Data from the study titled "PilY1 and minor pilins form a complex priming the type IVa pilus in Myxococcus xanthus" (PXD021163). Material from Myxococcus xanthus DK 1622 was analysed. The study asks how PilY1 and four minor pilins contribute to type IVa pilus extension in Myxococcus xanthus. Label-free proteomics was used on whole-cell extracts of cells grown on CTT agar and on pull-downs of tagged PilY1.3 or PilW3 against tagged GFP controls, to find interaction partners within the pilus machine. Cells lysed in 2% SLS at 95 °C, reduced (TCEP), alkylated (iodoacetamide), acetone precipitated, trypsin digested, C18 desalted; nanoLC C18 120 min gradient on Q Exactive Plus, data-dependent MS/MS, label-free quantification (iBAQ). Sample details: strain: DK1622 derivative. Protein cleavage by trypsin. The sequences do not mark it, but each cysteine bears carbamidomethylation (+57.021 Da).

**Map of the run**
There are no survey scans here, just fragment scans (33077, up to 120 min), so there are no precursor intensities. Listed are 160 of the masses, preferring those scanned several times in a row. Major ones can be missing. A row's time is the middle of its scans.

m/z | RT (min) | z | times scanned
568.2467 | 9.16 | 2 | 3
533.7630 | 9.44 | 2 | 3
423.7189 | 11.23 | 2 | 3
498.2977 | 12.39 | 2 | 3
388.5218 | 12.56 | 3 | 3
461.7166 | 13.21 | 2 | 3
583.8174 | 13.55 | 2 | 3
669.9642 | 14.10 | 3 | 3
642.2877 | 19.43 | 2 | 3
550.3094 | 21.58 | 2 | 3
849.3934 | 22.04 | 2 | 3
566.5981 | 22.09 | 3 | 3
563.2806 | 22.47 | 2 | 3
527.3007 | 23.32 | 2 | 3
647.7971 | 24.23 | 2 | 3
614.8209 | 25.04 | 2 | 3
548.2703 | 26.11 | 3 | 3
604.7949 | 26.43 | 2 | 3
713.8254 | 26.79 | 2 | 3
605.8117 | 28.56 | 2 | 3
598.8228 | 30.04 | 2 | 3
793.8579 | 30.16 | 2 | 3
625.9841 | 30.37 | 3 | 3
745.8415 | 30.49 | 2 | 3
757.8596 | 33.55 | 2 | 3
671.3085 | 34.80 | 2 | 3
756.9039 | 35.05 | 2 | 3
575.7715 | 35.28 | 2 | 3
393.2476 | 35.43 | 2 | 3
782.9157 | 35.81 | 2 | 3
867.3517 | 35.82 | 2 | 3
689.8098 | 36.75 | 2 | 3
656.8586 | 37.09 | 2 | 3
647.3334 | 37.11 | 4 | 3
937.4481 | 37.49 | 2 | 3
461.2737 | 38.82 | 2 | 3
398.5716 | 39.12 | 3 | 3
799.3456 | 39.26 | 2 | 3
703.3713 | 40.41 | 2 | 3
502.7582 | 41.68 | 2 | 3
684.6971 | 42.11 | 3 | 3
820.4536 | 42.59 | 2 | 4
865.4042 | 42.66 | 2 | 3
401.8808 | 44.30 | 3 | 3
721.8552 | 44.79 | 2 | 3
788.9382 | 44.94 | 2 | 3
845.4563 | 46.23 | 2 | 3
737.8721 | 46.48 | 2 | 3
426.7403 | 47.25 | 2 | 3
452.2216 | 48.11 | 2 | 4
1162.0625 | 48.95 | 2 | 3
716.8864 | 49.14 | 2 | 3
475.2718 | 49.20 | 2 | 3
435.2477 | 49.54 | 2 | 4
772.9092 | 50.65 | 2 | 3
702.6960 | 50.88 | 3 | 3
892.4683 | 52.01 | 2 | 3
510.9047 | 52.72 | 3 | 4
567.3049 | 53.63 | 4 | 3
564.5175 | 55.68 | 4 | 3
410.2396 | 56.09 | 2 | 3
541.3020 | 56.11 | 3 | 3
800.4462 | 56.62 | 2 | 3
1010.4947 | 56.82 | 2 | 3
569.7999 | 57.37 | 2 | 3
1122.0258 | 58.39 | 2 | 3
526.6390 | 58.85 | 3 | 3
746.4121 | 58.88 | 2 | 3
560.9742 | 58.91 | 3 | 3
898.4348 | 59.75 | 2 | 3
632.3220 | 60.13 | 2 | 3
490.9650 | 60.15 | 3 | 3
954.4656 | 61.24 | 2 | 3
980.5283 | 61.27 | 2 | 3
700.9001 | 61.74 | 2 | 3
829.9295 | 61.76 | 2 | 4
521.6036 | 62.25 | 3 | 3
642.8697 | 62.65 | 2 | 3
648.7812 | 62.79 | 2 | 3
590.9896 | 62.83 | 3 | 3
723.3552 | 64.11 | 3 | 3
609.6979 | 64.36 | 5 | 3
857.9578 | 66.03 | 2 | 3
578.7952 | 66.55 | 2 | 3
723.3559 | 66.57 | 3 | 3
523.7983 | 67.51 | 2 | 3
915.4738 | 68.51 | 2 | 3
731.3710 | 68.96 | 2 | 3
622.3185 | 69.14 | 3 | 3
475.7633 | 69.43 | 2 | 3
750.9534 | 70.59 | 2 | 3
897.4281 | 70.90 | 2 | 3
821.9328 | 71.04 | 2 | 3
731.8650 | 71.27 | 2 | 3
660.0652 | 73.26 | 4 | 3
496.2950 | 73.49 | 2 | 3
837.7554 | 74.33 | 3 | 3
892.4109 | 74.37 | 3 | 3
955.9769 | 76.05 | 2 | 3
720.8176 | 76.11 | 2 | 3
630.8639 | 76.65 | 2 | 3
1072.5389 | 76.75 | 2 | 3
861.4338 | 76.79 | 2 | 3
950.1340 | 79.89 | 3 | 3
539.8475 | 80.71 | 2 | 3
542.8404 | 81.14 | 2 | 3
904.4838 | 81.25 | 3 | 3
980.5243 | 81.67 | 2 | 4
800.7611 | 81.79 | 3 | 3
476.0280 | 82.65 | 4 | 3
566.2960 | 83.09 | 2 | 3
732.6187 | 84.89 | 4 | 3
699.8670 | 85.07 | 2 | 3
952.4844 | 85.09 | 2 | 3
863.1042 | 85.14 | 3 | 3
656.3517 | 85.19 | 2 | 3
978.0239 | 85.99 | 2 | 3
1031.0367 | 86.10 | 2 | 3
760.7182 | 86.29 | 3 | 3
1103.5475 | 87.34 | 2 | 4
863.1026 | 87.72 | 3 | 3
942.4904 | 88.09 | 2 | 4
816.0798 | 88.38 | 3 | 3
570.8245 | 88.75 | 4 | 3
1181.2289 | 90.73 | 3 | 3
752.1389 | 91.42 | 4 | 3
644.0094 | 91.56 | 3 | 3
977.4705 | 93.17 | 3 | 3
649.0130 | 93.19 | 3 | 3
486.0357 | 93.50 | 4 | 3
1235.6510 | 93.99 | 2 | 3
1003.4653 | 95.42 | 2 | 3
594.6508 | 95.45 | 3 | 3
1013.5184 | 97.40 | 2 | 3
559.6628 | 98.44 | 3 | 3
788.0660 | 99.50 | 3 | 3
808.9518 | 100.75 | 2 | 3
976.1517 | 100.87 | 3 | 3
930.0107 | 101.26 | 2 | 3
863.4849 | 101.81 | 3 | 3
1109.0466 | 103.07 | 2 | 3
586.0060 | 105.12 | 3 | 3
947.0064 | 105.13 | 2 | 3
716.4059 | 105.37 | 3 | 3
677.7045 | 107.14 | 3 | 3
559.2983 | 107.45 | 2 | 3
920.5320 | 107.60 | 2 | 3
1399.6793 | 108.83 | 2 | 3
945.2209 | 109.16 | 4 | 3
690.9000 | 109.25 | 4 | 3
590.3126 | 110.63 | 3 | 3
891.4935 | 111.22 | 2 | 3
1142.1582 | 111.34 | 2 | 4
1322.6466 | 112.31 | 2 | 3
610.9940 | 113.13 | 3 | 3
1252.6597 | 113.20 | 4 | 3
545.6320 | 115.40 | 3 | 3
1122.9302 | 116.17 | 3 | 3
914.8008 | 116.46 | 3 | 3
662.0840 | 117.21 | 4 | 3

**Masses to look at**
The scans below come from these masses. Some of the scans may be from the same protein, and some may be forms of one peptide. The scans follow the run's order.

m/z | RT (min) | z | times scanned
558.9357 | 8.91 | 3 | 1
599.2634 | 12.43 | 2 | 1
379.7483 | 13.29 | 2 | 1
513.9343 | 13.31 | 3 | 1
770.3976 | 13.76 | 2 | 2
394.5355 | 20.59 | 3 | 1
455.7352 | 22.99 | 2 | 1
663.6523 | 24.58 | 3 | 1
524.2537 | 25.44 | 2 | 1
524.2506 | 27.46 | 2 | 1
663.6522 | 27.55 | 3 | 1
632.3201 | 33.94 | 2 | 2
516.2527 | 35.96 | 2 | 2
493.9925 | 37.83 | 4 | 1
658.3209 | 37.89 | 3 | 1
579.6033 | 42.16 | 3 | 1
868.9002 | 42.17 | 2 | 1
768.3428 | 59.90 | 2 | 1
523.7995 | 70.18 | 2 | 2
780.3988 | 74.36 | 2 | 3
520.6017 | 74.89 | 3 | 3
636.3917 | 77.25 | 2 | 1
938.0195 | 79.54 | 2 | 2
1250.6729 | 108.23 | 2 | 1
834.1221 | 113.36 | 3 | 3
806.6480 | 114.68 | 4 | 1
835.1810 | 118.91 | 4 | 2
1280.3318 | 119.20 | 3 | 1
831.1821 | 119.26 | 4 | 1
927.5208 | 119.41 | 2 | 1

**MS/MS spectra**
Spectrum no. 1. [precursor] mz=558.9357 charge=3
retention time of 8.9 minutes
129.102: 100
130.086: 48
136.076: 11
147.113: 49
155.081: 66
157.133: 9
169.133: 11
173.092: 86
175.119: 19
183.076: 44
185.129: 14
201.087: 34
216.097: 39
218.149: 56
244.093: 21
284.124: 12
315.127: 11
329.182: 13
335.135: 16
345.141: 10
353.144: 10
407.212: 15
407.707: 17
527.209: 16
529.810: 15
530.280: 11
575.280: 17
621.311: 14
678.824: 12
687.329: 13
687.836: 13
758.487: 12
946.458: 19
Assignment: EATNEALDQKNNEAK
Chance of being right: 99%
Peaks accounted for: y1-H2O = 129.102 | y1-NH3 = 130.086 | y1 = 147.113 | int(AL-CO) = 157.133 | a2 = 173.092 | b2-H2O = 183.076 | int(AL) = 185.129 | b2 = 201.087 | int(TN) = 216.097 | y2 = 218.149 | int(NE) = 244.093 | b3-H2O = 284.124 | int(NEA) = 315.127 | y3-H2O = 329.182 | int(TNE) = 345.141 | y7-H2O++ = 407.212 | y7-NH3++ = 407.707 | b5-H2O = 527.209 | y9++ = 530.280 | y5 = 575.280 | y11-H2O++ = 621.311 | y12-NH3++ = 678.824 | y12++ = 687.329 | y12++ M+1 = 687.836 | y8 = 946.458

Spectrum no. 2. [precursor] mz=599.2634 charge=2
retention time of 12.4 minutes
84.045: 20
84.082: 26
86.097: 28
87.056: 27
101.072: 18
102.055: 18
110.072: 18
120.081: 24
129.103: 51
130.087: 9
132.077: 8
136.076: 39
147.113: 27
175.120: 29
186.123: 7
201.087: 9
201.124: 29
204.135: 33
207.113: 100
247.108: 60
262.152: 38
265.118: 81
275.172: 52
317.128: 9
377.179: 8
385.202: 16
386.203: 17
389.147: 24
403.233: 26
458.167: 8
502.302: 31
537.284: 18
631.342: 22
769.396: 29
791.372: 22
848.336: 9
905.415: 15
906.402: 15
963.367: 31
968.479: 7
Assignment: EYNCEVQAGK
Chance of being right: 99%
Peaks accounted for: Imm-E-H2O = 84.045 | Imm-K-NH3 = 84.082 | Imm-N = 87.056 | Imm-Q = 101.072 | a1 = 102.055 | y1-H2O = 129.103 | y1-NH3 = 130.087 | Imm-Y = 136.076 | y1 = 147.113 | y2-H2O = 186.123 | y2 = 204.135 | a2 = 265.118 | y3 = 275.172 | y4-NH3 = 386.203 | b3-H2O = 389.147 | y4 = 403.233 | y5 = 502.302 | y6 = 631.342 | y7 = 791.372 | y8 = 905.415

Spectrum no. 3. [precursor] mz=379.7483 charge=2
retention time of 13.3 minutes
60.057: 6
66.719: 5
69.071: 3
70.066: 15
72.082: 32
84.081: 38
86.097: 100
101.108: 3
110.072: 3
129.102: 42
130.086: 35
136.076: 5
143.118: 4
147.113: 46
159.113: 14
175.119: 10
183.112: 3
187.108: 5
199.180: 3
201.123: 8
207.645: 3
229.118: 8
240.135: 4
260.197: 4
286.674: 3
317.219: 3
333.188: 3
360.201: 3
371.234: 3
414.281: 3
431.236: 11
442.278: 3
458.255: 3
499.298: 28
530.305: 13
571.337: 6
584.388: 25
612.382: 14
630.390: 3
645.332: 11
Assignment: RATIGLK
Chance of being right: 90%
Peaks accounted for: Imm-K-NH3 = 84.081 | Imm-L/I = 86.097 | Imm-K = 101.108 | y1-H2O = 129.102 | y1-NH3 = 130.086 | y1 = 147.113 | y2 = 260.197 | y3 = 317.219 | precursor-NH3++ = 371.234 | a4 = 414.281 | b4 = 442.278 | b5 = 499.298 | a6 = 584.388 | b6 = 612.382

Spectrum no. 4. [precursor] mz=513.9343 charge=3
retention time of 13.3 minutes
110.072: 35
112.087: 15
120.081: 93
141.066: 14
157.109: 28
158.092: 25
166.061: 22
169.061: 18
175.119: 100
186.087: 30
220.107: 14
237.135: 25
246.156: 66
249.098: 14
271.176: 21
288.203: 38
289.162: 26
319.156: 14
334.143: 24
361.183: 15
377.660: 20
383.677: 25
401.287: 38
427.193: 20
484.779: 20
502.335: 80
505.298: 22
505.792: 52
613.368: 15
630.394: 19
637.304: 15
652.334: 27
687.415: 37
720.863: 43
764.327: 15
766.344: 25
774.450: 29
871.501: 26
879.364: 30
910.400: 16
Assignment: VHRDEESGQTIIR
Chance of being right: 99%
Peaks accounted for: Imm-H = 110.072 | Imm-R-NH3 = 112.087 | y1-H2O = 157.109 | y1-NH3 = 158.092 | y1 = 175.119 | int(GQ) = 186.087 | b2 = 237.135 | y2-NH3 = 271.176 | y2 = 288.203 | b5++ = 319.156 | b6++ = 383.677 | y3 = 401.287 | b7++ = 427.193 | y4 = 502.335 | y5-NH3 = 613.368 | y5 = 630.394 | b5 = 637.304 | y11++ = 652.334 | y6 = 687.415 | y12++ = 720.863 | b6 = 766.344 | y7 = 774.450 | b8 = 910.400

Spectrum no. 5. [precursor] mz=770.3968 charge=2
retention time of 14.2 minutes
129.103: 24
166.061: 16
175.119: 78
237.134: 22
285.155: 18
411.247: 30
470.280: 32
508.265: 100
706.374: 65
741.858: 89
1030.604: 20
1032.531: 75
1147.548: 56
Assignment: VHRDEESGQTIIR
Chance of being right: 90%
Peaks accounted for: y1 = 175.119 | b2 = 237.134 | b4 = 508.265 | y9 = 1032.531 | y10 = 1147.548

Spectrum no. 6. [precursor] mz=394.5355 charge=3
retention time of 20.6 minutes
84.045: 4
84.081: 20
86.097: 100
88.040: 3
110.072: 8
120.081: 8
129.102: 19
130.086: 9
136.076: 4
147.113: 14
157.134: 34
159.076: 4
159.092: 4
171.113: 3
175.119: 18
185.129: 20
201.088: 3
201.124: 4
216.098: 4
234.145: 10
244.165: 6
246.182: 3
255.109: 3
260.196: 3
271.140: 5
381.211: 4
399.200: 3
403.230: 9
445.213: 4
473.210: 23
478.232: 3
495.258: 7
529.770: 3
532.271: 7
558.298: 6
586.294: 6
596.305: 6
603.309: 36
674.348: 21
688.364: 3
Assignment: DRSNLTNFSK
Chance of being right: 99%
Peaks accounted for: Imm-K-NH3 = 84.081 | Imm-L/I = 86.097 | a1 = 88.040 | Imm-F = 120.081 | y1-H2O = 129.102 | y1-NH3 = 130.086 | y1 = 147.113 | int(TN) = 216.098 | y2 = 234.145 | b2-NH3 = 255.109 | y3 = 381.211 | a4 = 445.213 | b4 = 473.210 | y4-NH3 = 478.232 | y4 = 495.258 | a5 = 558.298 | b5 = 586.294 | y5 = 596.305

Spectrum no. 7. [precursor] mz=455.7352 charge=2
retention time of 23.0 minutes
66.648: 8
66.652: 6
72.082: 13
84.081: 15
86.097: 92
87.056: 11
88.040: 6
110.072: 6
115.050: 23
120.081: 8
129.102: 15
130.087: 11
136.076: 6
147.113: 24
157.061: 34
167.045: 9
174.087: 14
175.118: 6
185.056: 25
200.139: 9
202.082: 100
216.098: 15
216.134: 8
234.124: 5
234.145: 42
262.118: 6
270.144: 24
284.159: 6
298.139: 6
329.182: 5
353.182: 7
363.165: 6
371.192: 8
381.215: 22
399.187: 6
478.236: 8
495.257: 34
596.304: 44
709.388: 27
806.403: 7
Compared with scan 6, this peptide measures about 271.13 Da lighter. The peaks in common include scan 6's y1, y2, y3, y4 and y5. Shifted by that mass: scan 6's b4 to 202.082 (b2 here).
Assignment: SNLTNFSK
Chance of being right: 99%
Peaks accounted for: Imm-K-NH3 = 84.081 | Imm-L/I = 86.097 | Imm-N = 87.056 | Imm-F = 120.081 | y1-H2O = 129.102 | y1-NH3 = 130.087 | y1 = 147.113 | a2 = 174.087 | b2-NH3 = 185.056 | b2 = 202.082 | int(TN) = 216.098 | y2-H2O = 216.134 | int(NF-CO) = 234.124 | y2 = 234.145 | int(NF) = 262.118 | b3-NH3 = 298.139 | int(NLT) = 329.182 | int(TNF) = 363.165 | y3 = 381.215 | b4-NH3 = 399.187 | y4 = 495.257 | y5 = 596.304 | y6 = 709.388 | y7-NH3 = 806.403

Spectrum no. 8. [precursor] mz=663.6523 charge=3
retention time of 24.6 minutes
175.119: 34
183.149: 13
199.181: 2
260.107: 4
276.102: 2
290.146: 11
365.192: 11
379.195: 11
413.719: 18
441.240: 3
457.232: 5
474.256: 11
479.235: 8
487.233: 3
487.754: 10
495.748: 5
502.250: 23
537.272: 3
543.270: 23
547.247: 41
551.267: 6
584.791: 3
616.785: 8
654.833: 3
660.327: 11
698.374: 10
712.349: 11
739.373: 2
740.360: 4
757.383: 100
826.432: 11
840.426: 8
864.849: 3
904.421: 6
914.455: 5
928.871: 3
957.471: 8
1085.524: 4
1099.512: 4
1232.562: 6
Assignment: LNHHPVQMQM[Oxidation]PIGAEDR
Chance of being right: 99%
Peaks accounted for: y1 = 175.119 | int(QM) = 260.107 | int(QM[Oxidation]) = 276.102 | y2 = 290.146 | b3 = 365.192 | y7++ = 379.195 | b7++ = 413.719 | a4 = 474.256 | b8++ = 479.235 | int(VQMQ) = 487.233 | b4 = 502.250 | b9++ = 543.270 | y5 = 547.247 | b10++ = 616.785 | y6 = 660.327 | b6 = 698.374 | y7-H2O = 739.373 | y7-NH3 = 740.360 | y7 = 757.383 | b7 = 826.432 | y8 = 904.421 | b8 = 957.471 | b9 = 1085.524 | y10-CH4SO = 1099.512 | b10 = 1232.562

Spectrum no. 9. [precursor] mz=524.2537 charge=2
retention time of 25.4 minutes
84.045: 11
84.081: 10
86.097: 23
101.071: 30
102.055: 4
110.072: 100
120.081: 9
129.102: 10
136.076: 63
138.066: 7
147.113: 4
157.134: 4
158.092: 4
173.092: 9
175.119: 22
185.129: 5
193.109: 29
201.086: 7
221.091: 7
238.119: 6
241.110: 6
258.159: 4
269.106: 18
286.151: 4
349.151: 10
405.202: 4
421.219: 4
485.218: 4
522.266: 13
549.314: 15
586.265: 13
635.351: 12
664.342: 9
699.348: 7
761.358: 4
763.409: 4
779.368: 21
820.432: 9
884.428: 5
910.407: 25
Assignment: YGQLTYM[Oxidation]R
Chance of being right: 90%
Peaks accounted for: Imm-Q-NH3 = 84.045 | Imm-L/I = 86.097 | Imm-Q = 101.071 | Imm-Y = 136.076 | y1-NH3 = 158.092 | y1 = 175.119 | b2 = 221.091 | b3 = 349.151 | y6-H2O++ = 405.202 | y3-CH4SO = 421.219 | y3 = 485.218 | y4-CH4SO = 522.266 | y4 = 586.265 | y5-CH4SO = 635.351 | y5 = 699.348 | y6-CH4SO = 763.409 | y7-CH4SO = 820.432 | y7 = 884.428
Likely also present: HMDDVFQR/2 at m/z 524.24, with b2 = 269.106 | y4 = 549.314 | y5 = 664.342 | y6 = 779.368 | y7 = 910.407

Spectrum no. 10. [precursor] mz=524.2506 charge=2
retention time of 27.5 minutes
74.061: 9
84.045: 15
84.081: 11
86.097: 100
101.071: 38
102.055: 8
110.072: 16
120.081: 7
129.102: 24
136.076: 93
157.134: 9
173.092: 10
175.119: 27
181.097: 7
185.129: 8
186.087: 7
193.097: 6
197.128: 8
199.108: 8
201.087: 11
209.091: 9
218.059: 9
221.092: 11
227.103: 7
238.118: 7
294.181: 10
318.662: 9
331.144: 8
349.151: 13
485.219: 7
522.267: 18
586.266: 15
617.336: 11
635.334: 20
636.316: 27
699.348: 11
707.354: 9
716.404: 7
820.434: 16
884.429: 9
Same precursor as scan 9, but 2 min later. The peaks in common include that scan's b2, b3, y1, y3, y4, y5 and y7.
Assignment: YGQLTYM[Oxidation]R
Chance of being right: 99%
Peaks accounted for: Imm-T = 74.061 | Imm-Q-NH3 = 84.045 | Imm-L/I = 86.097 | Imm-Q = 101.071 | Imm-Y = 136.076 | y1 = 175.119 | int(GQ) = 186.087 | a2 = 193.097 | b2 = 221.092 | b3-H2O = 331.144 | b3 = 349.151 | y3 = 485.219 | y4-CH4SO = 522.267 | y4 = 586.266 | y5 = 699.348 | y7-CH4SO = 820.434 | y7 = 884.429

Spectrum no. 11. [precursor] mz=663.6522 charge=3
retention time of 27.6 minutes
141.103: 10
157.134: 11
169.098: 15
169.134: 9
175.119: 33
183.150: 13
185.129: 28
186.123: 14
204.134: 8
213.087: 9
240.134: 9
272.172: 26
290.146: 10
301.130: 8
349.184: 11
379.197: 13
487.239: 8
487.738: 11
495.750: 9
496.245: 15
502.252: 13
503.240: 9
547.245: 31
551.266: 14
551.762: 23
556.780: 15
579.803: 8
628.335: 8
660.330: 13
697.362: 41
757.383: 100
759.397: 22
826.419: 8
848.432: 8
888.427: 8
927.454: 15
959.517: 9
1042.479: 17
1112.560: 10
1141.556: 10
The same precursor as scan 8, but 3 min later. A modification may sit on another residue here, which would move the fragments between the two sites. Shared peaks include scan 8's b4, y1, y2, y5, y6, y7 and y7++.
Assignment: LNHHPVQM[Oxidation]QMPIGAEDR
Chance of being right: 99%
Peaks accounted for: y1 = 175.119 | y2 = 290.146 | y7++ = 379.197 | b8++ = 487.239 | b4 = 502.252 | y5 = 547.245 | b9++ = 551.266 | y6 = 660.330 | y7 = 757.383 | y8 = 888.427

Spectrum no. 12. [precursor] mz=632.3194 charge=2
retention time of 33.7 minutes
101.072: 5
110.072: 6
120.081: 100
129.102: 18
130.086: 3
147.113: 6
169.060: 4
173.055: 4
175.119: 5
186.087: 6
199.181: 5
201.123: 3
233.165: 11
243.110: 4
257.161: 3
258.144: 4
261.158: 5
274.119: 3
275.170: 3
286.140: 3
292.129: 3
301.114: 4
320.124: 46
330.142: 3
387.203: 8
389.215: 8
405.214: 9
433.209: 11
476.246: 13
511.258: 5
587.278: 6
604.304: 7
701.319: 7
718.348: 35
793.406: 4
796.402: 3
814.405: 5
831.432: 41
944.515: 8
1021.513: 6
Assignment: GDFIINQSNQK
Chance of being right: 99%
Peaks accounted for: Imm-Q = 101.072 | Imm-F = 120.081 | y1-H2O = 129.102 | y1-NH3 = 130.086 | y1 = 147.113 | b2 = 173.055 | int(FI-CO) = 233.165 | int(NQ) = 243.110 | y2-H2O = 257.161 | y2-NH3 = 258.144 | int(FI) = 261.158 | y2 = 275.170 | a3 = 292.129 | b3 = 320.124 | int(NQS) = 330.142 | y3 = 389.215 | a4 = 405.214 | b4 = 433.209 | y4 = 476.246 | y5-NH3 = 587.278 | y5 = 604.304 | y6-NH3 = 701.319 | y6 = 718.348 | y7-NH3 = 814.405 | y7 = 831.432 | y8 = 944.515

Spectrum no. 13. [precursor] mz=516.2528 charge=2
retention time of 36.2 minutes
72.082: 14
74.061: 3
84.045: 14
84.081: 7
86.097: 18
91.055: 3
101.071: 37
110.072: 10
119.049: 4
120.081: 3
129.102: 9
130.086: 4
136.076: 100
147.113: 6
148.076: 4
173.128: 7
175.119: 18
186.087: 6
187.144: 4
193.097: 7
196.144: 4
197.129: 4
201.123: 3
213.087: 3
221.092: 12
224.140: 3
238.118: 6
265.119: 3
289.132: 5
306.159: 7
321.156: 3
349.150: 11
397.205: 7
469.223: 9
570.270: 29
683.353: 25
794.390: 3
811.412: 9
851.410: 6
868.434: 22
Against scan 10, the neutral mass is about 16.00 Da lighter. Recurring here: that scan's b2, b3 and y1. Moved by the same mass: scan 10's y3 to 469.223, y4 to 570.270, y5 to 683.353, y7 to 868.434.
Assignment: YGQLTYMR
Chance of being right: 99%
Peaks accounted for: Imm-T = 74.061 | Imm-Q-NH3 = 84.045 | Imm-L/I = 86.097 | Imm-Q = 101.071 | Imm-Y = 136.076 | y1 = 175.119 | int(GQ) = 186.087 | a2 = 193.097 | b2 = 221.092 | int(TY) = 265.119 | y2-NH3 = 289.132 | y2 = 306.159 | a3 = 321.156 | b3 = 349.150 | y6-H2O++ = 397.205 | y3 = 469.223 | y4 = 570.270 | y5 = 683.353 | y6-NH3 = 794.390 | y6 = 811.412 | y7-NH3 = 851.410 | y7 = 868.434

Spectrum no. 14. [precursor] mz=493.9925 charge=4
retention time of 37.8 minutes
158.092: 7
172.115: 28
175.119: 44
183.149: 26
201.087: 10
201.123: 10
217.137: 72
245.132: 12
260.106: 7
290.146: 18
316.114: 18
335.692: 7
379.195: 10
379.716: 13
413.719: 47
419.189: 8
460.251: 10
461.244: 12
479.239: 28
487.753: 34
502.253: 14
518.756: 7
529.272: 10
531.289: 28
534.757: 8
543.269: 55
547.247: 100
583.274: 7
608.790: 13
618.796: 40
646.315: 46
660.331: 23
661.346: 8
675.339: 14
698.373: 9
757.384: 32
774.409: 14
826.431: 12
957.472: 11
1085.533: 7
Compared with scan 11, this peptide measures about 15.99 Da lighter. The peaks in common include scan 11's b4, y1, y2, y5, y6, y7 and y7++. Shifted by that mass, divided by the ion's charge: scan 11's b8++ to 479.239, b9++ to 543.269.
Assignment: LNHHPVQMQMPIGAEDR
Chance of being right: 99%
Peaks accounted for: y1-NH3 = 158.092 | y1 = 175.119 | int(AE) = 201.087 | int(QM) = 260.106 | y2 = 290.146 | int(AED) = 316.114 | y7++ = 379.195 | b7++ = 413.719 | y3 = 419.189 | b8++ = 479.239 | b4 = 502.253 | b9-NH3++ = 534.757 | b9++ = 543.269 | y5 = 547.247 | int(PIGAED) = 583.274 | b10++ = 608.790 | y6 = 660.331 | b6 = 698.373 | y7 = 757.384 | b7 = 826.431 | b8 = 957.472 | b9 = 1085.533

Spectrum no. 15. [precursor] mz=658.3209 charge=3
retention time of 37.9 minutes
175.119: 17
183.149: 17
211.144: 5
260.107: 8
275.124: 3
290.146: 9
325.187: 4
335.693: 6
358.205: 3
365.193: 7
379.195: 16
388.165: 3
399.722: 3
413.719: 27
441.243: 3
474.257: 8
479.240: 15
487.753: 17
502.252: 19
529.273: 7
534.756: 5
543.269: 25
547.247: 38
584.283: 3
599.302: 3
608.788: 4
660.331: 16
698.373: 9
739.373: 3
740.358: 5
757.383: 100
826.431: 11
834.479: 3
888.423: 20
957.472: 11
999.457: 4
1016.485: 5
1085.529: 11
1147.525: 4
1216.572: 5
The same neutral mass as scan 14, in a different charge state and at about the same time. Recurring here: that scan's b9++, b10++, y1, y2, y5, y6, y7 and y7++.
Assignment: LNHHPVQMQMPIGAEDR
Chance of being right: 99%
Peaks accounted for: y1 = 175.119 | int(PI-CO) = 183.149 | int(PI) = 211.144 | int(QM) = 260.107 | int(HH) = 275.124 | y2 = 290.146 | int(PVQ) = 325.187 | b3 = 365.193 | y7++ = 379.195 | int(QMQ) = 388.165 | b7++ = 413.719 | a4 = 474.257 | b8++ = 479.240 | b4 = 502.252 | b9-NH3++ = 534.756 | b9++ = 543.269 | y5 = 547.247 | int(PVQMQ) = 584.283 | b5 = 599.302 | b10++ = 608.788 | y6 = 660.331 | b6 = 698.373 | y7-H2O = 739.373 | y7-NH3 = 740.358 | y7 = 757.383 | b7 = 826.431 | y8 = 888.423 | b8 = 957.472 | y9-NH3 = 999.457 | y9 = 1016.485 | b9 = 1085.529 | y10 = 1147.525 | b10 = 1216.572

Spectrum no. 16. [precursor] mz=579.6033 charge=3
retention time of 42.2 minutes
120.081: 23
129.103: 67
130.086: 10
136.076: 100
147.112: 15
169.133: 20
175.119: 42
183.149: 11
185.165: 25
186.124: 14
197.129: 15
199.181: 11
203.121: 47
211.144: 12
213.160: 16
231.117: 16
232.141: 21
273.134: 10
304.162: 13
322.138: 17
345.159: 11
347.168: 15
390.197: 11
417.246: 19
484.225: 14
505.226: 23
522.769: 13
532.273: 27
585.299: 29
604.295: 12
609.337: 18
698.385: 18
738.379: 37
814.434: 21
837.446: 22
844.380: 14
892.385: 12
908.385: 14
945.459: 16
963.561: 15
Assignment: GKDGVGAIM[Oxidation]DNMDLER
Chance of being right: 65%
Other contenders: GKDGVGAIMDNM[Oxidation]DLER - 35%
Peaks accounted for (best match): y1 = 175.119 | b2 = 186.124 | y2 = 304.162 | y3 = 417.246 | y4 = 532.273 | b7 = 585.299 | b8 = 698.385 | y7 = 892.385

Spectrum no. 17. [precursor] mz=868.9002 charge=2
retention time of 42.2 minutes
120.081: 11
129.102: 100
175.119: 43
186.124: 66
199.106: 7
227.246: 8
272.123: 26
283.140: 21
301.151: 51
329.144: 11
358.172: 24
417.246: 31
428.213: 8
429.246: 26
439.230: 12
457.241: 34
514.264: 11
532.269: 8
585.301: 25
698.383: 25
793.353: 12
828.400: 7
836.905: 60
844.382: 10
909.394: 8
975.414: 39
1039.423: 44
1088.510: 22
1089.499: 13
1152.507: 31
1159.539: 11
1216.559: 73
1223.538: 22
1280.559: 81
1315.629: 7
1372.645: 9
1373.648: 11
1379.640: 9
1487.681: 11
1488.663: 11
Assignment: GKDGVGAIMDNM[Oxidation]DLER
Chance of being right: 98%
Peaks accounted for: y1 = 175.119 | b2 = 186.124 | int(DGV) = 272.123 | b3-H2O = 283.140 | b3 = 301.151 | int(DGVG) = 329.144 | b4 = 358.172 | y3 = 417.246 | a5 = 429.246 | b5-H2O = 439.230 | b5 = 457.241 | b6 = 514.264 | y4 = 532.269 | b7 = 585.301 | b8 = 698.383 | y6 = 793.353 | precursor-CH4SO++ = 836.905 | y7-CH4SO = 844.382 | y8-CH4SO = 975.414 | y8 = 1039.423 | y9-CH4SO = 1088.510 | y9 = 1152.507 | y10-CH4SO = 1159.539 | y11-CH4SO = 1216.559 | y10 = 1223.538 | y11 = 1280.559 | y12-CH4SO = 1315.629 | y12 = 1379.640 | y14-CH4SO = 1487.681

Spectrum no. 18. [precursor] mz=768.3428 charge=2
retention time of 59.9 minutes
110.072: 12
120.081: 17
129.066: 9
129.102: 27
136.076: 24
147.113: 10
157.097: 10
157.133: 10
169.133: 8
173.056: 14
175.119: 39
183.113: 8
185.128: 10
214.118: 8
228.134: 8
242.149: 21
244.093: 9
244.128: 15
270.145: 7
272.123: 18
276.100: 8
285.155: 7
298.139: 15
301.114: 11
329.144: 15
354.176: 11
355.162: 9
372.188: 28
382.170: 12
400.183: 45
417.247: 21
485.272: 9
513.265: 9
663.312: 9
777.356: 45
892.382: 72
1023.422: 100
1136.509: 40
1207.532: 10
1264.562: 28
Assignment: DGVGAIMDNMDLER
Chance of being right: 99%
Peaks accounted for: int(GA) = 129.066 | int(GV-CO) = 129.102 | int(GV) = 157.097 | int(AI-CO) = 157.133 | b2 = 173.056 | y1 = 175.119 | int(AI) = 185.128 | int(GVG) = 214.118 | int(VGA) = 228.134 | int(GAI) = 242.149 | a3 = 244.128 | b3 = 272.123 | int(GVGA) = 285.155 | b4 = 329.144 | a5 = 372.188 | b5-H2O = 382.170 | b5 = 400.183 | y3 = 417.247 | a6 = 485.272 | b6 = 513.265 | y5 = 663.312 | y6 = 777.356 | y7 = 892.382 | y8 = 1023.422 | y9 = 1136.509 | y10 = 1207.532 | y11 = 1264.562

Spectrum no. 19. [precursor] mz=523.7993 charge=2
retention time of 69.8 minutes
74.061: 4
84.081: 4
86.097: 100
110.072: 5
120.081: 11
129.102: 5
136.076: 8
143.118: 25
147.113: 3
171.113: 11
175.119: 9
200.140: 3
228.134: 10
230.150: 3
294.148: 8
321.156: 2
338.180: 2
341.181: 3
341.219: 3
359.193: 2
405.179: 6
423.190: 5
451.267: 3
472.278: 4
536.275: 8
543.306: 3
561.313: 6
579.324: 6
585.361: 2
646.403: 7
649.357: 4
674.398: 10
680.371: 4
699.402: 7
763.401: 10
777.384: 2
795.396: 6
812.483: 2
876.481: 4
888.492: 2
Assignment: GLINLIEM[Oxidation]K
Chance of being right: 99%
Peaks accounted for: Imm-K-NH3 = 84.081 | Imm-L/I = 86.097 | y1-H2O = 129.102 | a2 = 143.118 | y1 = 147.113 | b2 = 171.113 | int(IN-CO) = 200.140 | int(IN) = 228.134 | y2-CH4SO = 230.150 | y2 = 294.148 | int(LIN) = 341.219 | y3-CH4SO = 359.193 | y3-H2O = 405.179 | y3 = 423.190 | y4-CH4SO = 472.278 | y4 = 536.275 | y5-CH4SO = 585.361 | y5 = 649.357 | y6-CH4SO = 699.402 | y6 = 763.401 | y7-CH4SO = 812.483 | y7 = 876.481

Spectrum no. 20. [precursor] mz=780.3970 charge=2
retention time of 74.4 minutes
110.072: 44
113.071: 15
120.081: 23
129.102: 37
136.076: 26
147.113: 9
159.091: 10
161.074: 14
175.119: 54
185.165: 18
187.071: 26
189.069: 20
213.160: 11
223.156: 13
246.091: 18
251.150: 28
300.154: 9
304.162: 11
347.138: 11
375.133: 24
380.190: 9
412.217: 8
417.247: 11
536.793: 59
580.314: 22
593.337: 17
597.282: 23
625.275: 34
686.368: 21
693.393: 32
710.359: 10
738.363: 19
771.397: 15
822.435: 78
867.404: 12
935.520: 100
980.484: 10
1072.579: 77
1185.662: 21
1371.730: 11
Assignment: GMGELHLEIYIER
Chance of being right: 99%
Peaks accounted for: Imm-H = 110.072 | Imm-Y = 136.076 | a2 = 161.074 | y1 = 175.119 | int(GE) = 187.071 | b2 = 189.069 | int(LH-CO) = 223.156 | b3 = 246.091 | int(LH) = 251.150 | int(GEL) = 300.154 | y2 = 304.162 | a4 = 347.138 | b4 = 375.133 | int(ELH) = 380.190 | y3 = 417.247 | y8++ = 536.793 | y4 = 580.314 | y9++ = 593.337 | a6 = 597.282 | b6 = 625.275 | y11++ = 686.368 | y5 = 693.393 | b7 = 738.363 | precursor-H2O++ = 771.397 | y6 = 822.435 | b8 = 867.404 | y7 = 935.520 | b9 = 980.484 | y8 = 1072.579 | y9 = 1185.662 | y11 = 1371.730

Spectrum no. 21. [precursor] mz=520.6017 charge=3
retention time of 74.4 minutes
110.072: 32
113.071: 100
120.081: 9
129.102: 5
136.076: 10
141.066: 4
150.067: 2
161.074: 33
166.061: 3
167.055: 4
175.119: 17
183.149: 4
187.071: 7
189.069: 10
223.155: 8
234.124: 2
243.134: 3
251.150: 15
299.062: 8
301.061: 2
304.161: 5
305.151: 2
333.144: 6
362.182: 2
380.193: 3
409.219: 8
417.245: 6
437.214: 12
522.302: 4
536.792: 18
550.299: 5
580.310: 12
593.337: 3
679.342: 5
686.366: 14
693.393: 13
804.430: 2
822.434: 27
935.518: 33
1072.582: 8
The same neutral mass as scan 20, at another charge and at about the same time. The peaks in common include scan 20's y4, y5, y6, y7, y8, y8++, y9++ and y11++.
Assignment: GMGELHLEIYIER
Chance of being right: 99%
Peaks accounted for: Imm-H = 110.072 | Imm-Y = 136.076 | a2 = 161.074 | y1 = 175.119 | int(GE) = 187.071 | b2 = 189.069 | int(LH-CO) = 223.155 | int(EL) = 243.134 | int(LH) = 251.150 | y2 = 304.161 | int(ELH-H2O) = 362.182 | int(ELH) = 380.193 | y3 = 417.245 | int(GELH) = 437.214 | y8++ = 536.792 | y4 = 580.310 | y9++ = 593.337 | y11++ = 686.366 | y5 = 693.393 | y6-H2O = 804.430 | y6 = 822.434 | y7 = 935.518 | y8 = 1072.582

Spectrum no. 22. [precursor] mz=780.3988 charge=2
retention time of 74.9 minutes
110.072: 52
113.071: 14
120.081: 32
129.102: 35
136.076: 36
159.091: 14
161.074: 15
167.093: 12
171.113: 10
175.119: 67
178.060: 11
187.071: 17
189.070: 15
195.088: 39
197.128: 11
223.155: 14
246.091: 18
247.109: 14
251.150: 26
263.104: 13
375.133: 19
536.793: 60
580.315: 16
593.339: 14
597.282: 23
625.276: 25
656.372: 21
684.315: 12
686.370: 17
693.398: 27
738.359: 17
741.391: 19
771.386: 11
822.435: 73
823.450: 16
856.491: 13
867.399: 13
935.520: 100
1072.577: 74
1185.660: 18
The same neutral mass as scan 21, at another charge and at about the same time. The peaks in common include that scan's y4, y5, y6, y7, y8, y8++, y9++ and y11++.
Assignment: GMGELHLEIYIER
Chance of being right: 99%
Peaks accounted for: Imm-H = 110.072 | Imm-Y = 136.076 | a2 = 161.074 | y1 = 175.119 | int(GE) = 187.071 | b2 = 189.070 | int(LH-CO) = 223.155 | b3 = 246.091 | int(LH) = 251.150 | b4 = 375.133 | y8++ = 536.793 | y4 = 580.315 | y9++ = 593.339 | a6 = 597.282 | b6 = 625.276 | y11++ = 686.370 | y5 = 693.398 | b7 = 738.359 | precursor-H2O++ = 771.386 | y6 = 822.435 | b8 = 867.399 | y7 = 935.520 | y8 = 1072.577 | y9 = 1185.660

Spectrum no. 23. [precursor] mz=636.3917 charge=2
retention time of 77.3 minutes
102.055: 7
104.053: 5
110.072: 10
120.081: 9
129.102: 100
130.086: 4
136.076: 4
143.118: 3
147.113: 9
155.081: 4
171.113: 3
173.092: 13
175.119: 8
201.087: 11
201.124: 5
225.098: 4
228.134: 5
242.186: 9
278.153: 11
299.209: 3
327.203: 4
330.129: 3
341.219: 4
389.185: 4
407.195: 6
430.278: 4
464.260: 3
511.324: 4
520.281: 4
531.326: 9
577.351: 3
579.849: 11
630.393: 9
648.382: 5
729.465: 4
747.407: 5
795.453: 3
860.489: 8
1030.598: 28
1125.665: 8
Assignment: LKGLINLIEMK
Chance of being right: 99%
Peaks accounted for: Imm-E = 102.055 | Imm-M = 104.053 | y1-H2O = 129.102 | y1-NH3 = 130.086 | y1 = 147.113 | b2 = 242.186 | y2 = 278.153 | b3 = 299.209 | int(LIN) = 341.219 | y3-H2O = 389.185 | y3 = 407.195 | y4 = 520.281 | y10++ = 579.849 | y6 = 747.407 | y7 = 860.489 | y9 = 1030.598 | b10 = 1125.665
Likely also present: AEELLSHPDALVVTAALR/3 at m/z 635.69, with y1 = 175.119 | b2 = 201.087 | b3 = 330.129 | y4 = 430.278 | y5 = 531.326 | y6 = 630.393 | y7 = 729.465

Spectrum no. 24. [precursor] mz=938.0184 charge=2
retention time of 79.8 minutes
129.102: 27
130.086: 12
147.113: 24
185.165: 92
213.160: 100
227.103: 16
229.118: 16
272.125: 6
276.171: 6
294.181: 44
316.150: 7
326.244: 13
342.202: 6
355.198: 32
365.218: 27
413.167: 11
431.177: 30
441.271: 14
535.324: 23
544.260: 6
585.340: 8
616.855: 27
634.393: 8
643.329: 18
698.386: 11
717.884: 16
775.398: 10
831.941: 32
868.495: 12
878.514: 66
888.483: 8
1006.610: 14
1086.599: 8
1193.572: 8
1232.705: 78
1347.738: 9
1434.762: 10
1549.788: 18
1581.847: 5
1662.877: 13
Assignment: VILDSDPEKPFVGLAFK
Chance of being right: 99%
Peaks accounted for: y1-H2O = 129.102 | y1-NH3 = 130.086 | y1 = 147.113 | a2 = 185.165 | b2 = 213.160 | int(PE) = 227.103 | int(LD) = 229.118 | y2-H2O = 276.171 | y2 = 294.181 | int(LDS) = 316.150 | b3 = 326.244 | int(ILD) = 342.202 | int(PEK) = 355.198 | y3 = 365.218 | int(LDSD) = 431.177 | b4 = 441.271 | y5 = 535.324 | int(PFVGLA) = 585.340 | y11++ = 616.855 | y6 = 634.393 | b6 = 643.329 | int(PEKPFV) = 698.386 | y13++ = 717.884 | y14++ = 775.398 | y15++ = 831.941 | y8 = 878.514 | y16++ = 888.483 | y9 = 1006.610 | y11 = 1232.705 | y12 = 1347.738 | y13 = 1434.762 | y14 = 1549.788 | b15 = 1581.847 | y15 = 1662.877

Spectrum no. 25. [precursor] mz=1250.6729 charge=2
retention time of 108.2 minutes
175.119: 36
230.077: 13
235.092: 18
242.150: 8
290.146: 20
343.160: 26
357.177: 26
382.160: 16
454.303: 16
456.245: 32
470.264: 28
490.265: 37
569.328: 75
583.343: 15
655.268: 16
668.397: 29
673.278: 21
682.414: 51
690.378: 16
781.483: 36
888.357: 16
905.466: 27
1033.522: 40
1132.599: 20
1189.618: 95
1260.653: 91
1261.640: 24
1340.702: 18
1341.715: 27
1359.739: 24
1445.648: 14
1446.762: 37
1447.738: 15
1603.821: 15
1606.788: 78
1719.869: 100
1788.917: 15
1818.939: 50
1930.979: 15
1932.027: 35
Assignment: VLDGAILVLCSVAGVQSQSITVDR
Chance of being right: 99%
Peaks accounted for: y1 = 175.119 | int(GAI) = 242.150 | y2 = 290.146 | int(LDGA) = 357.177 | b5 = 456.245 | y4 = 490.265 | b6 = 569.328 | b7 = 682.414 | y6 = 690.378 | b8 = 781.483 | y8 = 905.466 | y9 = 1033.522 | y10 = 1132.599 | y11 = 1189.618 | y12 = 1260.653 | y13-H2O = 1341.715 | y14 = 1446.762 | y15 = 1606.788 | y16 = 1719.869 | y17 = 1818.939 | y18 = 1932.027

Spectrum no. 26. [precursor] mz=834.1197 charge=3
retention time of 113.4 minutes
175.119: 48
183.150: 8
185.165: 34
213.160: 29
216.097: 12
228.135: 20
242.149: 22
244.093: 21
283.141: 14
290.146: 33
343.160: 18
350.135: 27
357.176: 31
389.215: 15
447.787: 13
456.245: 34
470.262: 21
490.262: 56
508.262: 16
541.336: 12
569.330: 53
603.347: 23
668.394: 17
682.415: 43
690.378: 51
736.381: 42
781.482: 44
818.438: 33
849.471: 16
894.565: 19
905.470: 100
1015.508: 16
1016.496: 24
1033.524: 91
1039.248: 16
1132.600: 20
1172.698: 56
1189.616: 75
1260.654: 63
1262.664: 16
Same neutral mass as scan 25, in a different charge state, but 5 min later. Recurring here: scan 25's y2, y4, y6, y8, y9, y10, y11 and y12.
Assignment: VLDGAILVLCSVAGVQSQSITVDR
Chance of being right: 99%
Peaks accounted for: y1 = 175.119 | a2 = 185.165 | b2 = 213.160 | int(QS) = 216.097 | int(VQ) = 228.135 | int(GAI) = 242.149 | int(DGA) = 244.093 | y2 = 290.146 | int(LDGA) = 357.176 | y3 = 389.215 | b5 = 456.245 | y4 = 490.262 | y9-H2O++ = 508.262 | a6 = 541.336 | b6 = 569.330 | y5 = 603.347 | b7 = 682.415 | y6 = 690.378 | b8 = 781.482 | y7 = 818.438 | b9 = 894.565 | y8 = 905.470 | y9-NH3 = 1016.496 | y9 = 1033.524 | y10 = 1132.600 | y11 = 1189.616 | y12 = 1260.654

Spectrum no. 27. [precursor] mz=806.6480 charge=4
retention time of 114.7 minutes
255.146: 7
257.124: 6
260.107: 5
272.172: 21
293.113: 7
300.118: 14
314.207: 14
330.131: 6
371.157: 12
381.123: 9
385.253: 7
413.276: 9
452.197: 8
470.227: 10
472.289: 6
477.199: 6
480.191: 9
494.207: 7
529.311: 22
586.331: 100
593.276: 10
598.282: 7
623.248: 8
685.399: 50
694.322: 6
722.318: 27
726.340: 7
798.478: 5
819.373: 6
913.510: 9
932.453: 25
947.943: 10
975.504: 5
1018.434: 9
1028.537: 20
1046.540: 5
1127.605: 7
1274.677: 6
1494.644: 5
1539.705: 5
Assignment: VCGYIEPLPSDAVQQYEFVDDIVGGSIPR
Chance of being right: 99%
Peaks accounted for: y2-NH3 = 255.146 | int(QQ) = 257.124 | b2 = 260.107 | y2 = 272.172 | int(YE) = 293.113 | int(PSD) = 300.118 | int(VDD) = 330.131 | int(PSDA) = 371.157 | int(CGY) = 381.123 | y3 = 385.253 | a4 = 452.197 | int(PSDAV) = 470.227 | y4 = 472.289 | int(FVDD) = 477.199 | b4 = 480.191 | int(CGYI) = 494.207 | y5 = 529.311 | y6 = 586.331 | b5 = 593.276 | int(PSDAVQ) = 598.282 | y7 = 685.399 | a6 = 694.322 | b6 = 722.318 | y8 = 798.478 | b7 = 819.373 | y9 = 913.510 | b8 = 932.453 | y10 = 1028.537 | y11 = 1127.605 | y12 = 1274.677

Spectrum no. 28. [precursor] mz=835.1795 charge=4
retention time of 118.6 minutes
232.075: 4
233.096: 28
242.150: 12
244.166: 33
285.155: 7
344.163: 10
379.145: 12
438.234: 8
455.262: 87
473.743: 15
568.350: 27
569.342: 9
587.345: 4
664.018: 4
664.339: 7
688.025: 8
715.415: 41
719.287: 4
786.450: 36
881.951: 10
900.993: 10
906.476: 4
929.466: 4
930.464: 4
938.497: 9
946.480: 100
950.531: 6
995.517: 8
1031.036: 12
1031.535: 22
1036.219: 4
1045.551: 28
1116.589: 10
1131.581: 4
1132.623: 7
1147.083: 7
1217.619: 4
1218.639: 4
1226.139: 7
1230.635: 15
Assignment: MTPVM[Oxidation]CGSAYKNKGVQLLLNAVCAFLPNPK
Chance of being right: 85%
Peaks accounted for: int(CA) = 232.075 | b2 = 233.096 | int(QL) = 242.150 | y2 = 244.166 | int(GVQ) = 285.155 | int(PVM[Oxidation]) = 344.163 | int(CAF) = 379.145 | y4-NH3 = 438.234 | y4 = 455.262 | y8++ = 473.743 | y5 = 568.350 | y6 = 715.415 | y7 = 786.450 | y8 = 946.480 | y9 = 1045.551 | y10 = 1116.589 | b21++ = 1147.083 | y11 = 1230.635

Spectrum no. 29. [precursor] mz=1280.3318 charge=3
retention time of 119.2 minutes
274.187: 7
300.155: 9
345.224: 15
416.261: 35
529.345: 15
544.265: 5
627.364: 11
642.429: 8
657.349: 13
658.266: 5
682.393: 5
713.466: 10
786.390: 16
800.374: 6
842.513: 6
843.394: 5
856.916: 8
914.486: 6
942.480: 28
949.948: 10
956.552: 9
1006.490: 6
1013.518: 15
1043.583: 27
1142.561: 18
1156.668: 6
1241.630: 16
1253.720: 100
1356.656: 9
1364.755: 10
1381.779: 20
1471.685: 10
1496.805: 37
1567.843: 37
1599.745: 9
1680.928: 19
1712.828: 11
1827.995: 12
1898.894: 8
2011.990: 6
Assignment: RQQMIEGVAEVDDQLGELFLADQPISNEALIAAVR
Chance of being right: 99%
Peaks accounted for: y2 = 274.187 | int(IEG) = 300.155 | y3 = 345.224 | y4 = 416.261 | y5 = 529.345 | b4 = 544.265 | y12++ = 627.364 | y6 = 642.429 | b5 = 657.349 | y13-H2O++ = 682.393 | y7 = 713.466 | b6 = 786.390 | b14++ = 800.374 | y8 = 842.513 | b15++ = 856.916 | a8 = 914.486 | b8 = 942.480 | b17++ = 949.948 | y9 = 956.552 | b18++ = 1006.490 | b9 = 1013.518 | y10 = 1043.583 | b10 = 1142.561 | y11 = 1156.668 | b11 = 1241.630 | y12 = 1253.720 | b12 = 1356.656 | y13-NH3 = 1364.755 | y13 = 1381.779 | b13 = 1471.685 | y14 = 1496.805 | y15 = 1567.843 | b14 = 1599.745 | y16 = 1680.928 | b15 = 1712.828 | y17 = 1827.995 | b17 = 1898.894 | b18 = 2011.990

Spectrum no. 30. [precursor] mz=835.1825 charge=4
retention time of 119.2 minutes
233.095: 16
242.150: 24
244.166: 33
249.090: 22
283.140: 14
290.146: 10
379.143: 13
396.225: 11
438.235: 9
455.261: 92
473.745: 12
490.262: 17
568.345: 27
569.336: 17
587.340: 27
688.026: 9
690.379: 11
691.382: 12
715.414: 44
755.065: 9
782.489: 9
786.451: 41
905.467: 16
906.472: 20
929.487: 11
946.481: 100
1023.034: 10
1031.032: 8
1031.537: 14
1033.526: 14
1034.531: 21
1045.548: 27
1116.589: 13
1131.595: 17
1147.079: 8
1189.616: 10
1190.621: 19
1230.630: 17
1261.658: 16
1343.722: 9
Assignment: MTPVM[Oxidation]CGSAYKNKGVQLLLNAVCAFLPNPK
Chance of being right: 45%
Other contenders: M[Oxidation]TPVMCGSAYKNKGVQLLLNAVCAFLPNPK - 45%
Peaks accounted for (best match): b2 = 233.095 | int(QL) = 242.150 | y2 = 244.166 | int(CAF) = 379.143 | y4-NH3 = 438.235 | y4 = 455.261 | y8++ = 473.745 | y5 = 568.345 | y6 = 715.414 | y7 = 786.451 | y8 = 946.481 | y9 = 1045.548 | y10 = 1116.589 | b21++ = 1147.079 | y11 = 1230.630 | y12 = 1343.722

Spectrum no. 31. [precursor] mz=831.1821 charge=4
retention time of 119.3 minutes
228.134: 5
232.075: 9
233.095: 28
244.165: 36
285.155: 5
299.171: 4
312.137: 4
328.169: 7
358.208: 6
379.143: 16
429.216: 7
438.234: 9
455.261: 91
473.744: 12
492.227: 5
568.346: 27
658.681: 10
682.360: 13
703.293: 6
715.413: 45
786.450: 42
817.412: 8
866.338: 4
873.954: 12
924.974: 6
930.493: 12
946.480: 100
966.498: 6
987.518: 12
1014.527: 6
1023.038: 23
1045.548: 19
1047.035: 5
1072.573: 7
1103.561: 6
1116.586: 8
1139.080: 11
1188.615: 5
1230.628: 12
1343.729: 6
Against scan 28, this peptide measures about 15.99 Da lighter. The peaks in common include that scan's y5, y6, y7, y8, y8++, y9, y10 and y11. Shifted by that mass, divided by the ion's charge: scan 28's b21++ to 1139.080.
Assignment: MTPVMCGSAYKNKGVQLLLNAVCAFLPNPK
Chance of being right: 90%
Peaks accounted for: y4++ = 228.134 | int(CA) = 232.075 | b2 = 233.095 | y2 = 244.165 | int(GVQ) = 285.155 | int(LNA) = 299.171 | b3-H2O = 312.137 | int(PVM) = 328.169 | y3 = 358.208 | int(CAF) = 379.143 | b4 = 429.216 | y4-NH3 = 438.234 | y4 = 455.261 | y8++ = 473.744 | int(CAFL) = 492.227 | y5 = 568.346 | y6 = 715.413 | y7 = 786.450 | y8 = 946.480 | y9 = 1045.548 | b20++ = 1103.561 | y10 = 1116.586 | b21++ = 1139.080 | b22++ = 1188.615 | y11 = 1230.628

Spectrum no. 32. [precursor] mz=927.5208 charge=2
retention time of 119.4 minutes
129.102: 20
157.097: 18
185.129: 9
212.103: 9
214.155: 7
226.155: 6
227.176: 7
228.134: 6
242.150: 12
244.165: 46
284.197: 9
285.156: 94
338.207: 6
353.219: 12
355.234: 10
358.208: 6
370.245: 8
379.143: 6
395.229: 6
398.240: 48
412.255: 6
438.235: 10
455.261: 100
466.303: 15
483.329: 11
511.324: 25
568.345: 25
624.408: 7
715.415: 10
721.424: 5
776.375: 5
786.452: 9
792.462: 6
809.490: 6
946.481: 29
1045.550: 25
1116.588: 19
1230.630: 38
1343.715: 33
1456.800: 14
Relative to scan 31, this peptide measures about 1467.67 Da lighter. The peaks in common include scan 31's y4, y5, y6, y7, y8, y9, y10 and y11.
Assignment: GVQLLLNAVCAFLPNPK
Chance of being right: 99%
Peaks accounted for: a2 = 129.102 | b2 = 157.097 | int(PN) = 212.103 | int(QL-CO) = 214.155 | y2-H2O = 226.155 | int(LL) = 227.176 | int(VQ) = 228.134 | int(QL) = 242.150 | y2 = 244.165 | b3 = 285.156 | int(QLL) = 355.234 | y3 = 358.208 | a4 = 370.245 | int(CAF) = 379.143 | b4 = 398.240 | int(LLNA) = 412.255 | y4-NH3 = 438.235 | y4 = 455.261 | a5 = 483.329 | b5 = 511.324 | y5 = 568.345 | b6 = 624.408 | y6 = 715.415 | b7-NH3 = 721.424 | y7 = 786.452 | b8-NH3 = 792.462 | b8 = 809.490 | y8 = 946.481 | y9 = 1045.550 | y10 = 1116.588 | y11 = 1230.630 | y12 = 1343.715 | y13 = 1456.800

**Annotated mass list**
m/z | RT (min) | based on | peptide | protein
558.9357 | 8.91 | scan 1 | EATNEALDQKNNEAK | fusA1
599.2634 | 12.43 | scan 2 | EYNCEVQAGK | fusA1
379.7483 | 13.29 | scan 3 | RATIGLK | fusA1
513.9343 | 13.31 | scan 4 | VHRDEESGQTIIR | fusA1
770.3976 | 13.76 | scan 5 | VHRDEESGQTIIR | fusA1
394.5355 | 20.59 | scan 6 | DRSNLTNFSK | fusA1
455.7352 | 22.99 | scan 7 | SNLTNFSK | fusA1
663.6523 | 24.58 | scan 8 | LNHHPVQMQM[Oxidation]PIGAEDR | fusA1
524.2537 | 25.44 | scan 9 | YGQLTYM[Oxidation]R | fusA1
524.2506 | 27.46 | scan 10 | YGQLTYM[Oxidation]R | fusA1
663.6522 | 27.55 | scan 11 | LNHHPVQM[Oxidation]QMPIGAEDR | fusA1
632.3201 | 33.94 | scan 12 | GDFIINQSNQK | fusA1
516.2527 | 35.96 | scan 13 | YGQLTYMR | fusA1
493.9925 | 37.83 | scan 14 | LNHHPVQMQMPIGAEDR | fusA1
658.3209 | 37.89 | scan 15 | LNHHPVQMQMPIGAEDR | fusA1
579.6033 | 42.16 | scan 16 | GKDGVGAIM[Oxidation]DNMDLER (site uncertain) | fusA1
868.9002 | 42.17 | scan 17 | GKDGVGAIMDNM[Oxidation]DLER | fusA1
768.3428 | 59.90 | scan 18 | DGVGAIMDNMDLER | fusA1
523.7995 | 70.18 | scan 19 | GLINLIEM[Oxidation]K | fusA1
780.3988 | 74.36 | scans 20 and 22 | GMGELHLEIYIER | fusA1
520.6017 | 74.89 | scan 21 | GMGELHLEIYIER | fusA1
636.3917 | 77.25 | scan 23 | LKGLINLIEMK | fusA1
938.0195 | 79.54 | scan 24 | VILDSDPEKPFVGLAFK | fusA1
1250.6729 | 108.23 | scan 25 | VLDGAILVLCSVAGVQSQSITVDR | fusA1
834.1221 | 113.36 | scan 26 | VLDGAILVLCSVAGVQSQSITVDR | fusA1
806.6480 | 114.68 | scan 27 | VCGYIEPLPSDAVQQYEFVDDIVGGSIPR | fusA1
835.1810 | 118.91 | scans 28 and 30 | MTPVM[Oxidation]CGSAYKNKGVQLLLNAVCAFLPNPK | fusA1
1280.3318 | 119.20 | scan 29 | RQQMIEGVAEVDDQLGELFLADQPISNEALIAAVR | fusA1
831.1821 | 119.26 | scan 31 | MTPVMCGSAYKNKGVQLLLNAVCAFLPNPK | fusA1
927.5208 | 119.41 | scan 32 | GVQLLLNAVCAFLPNPK | fusA1

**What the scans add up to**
- Scans 1, 2, 3, 4, 5, 6, 7, 8, 9, 10, 11, 12, 13, 14, 15, 16, 17, 18, 19, 20, 21, 22, 23, 24, 25, 26, 27, 28, 29, 30, 31 and 32: 20 peptides of Elongation factor G 1 (fusA1, Q1D9P5). These scans cover residues 45-60, 101-124, 158-185, 214-317, 323-330, 339-349, 416-425, 439-464, 468-477 and 509-537 of its 704 residues.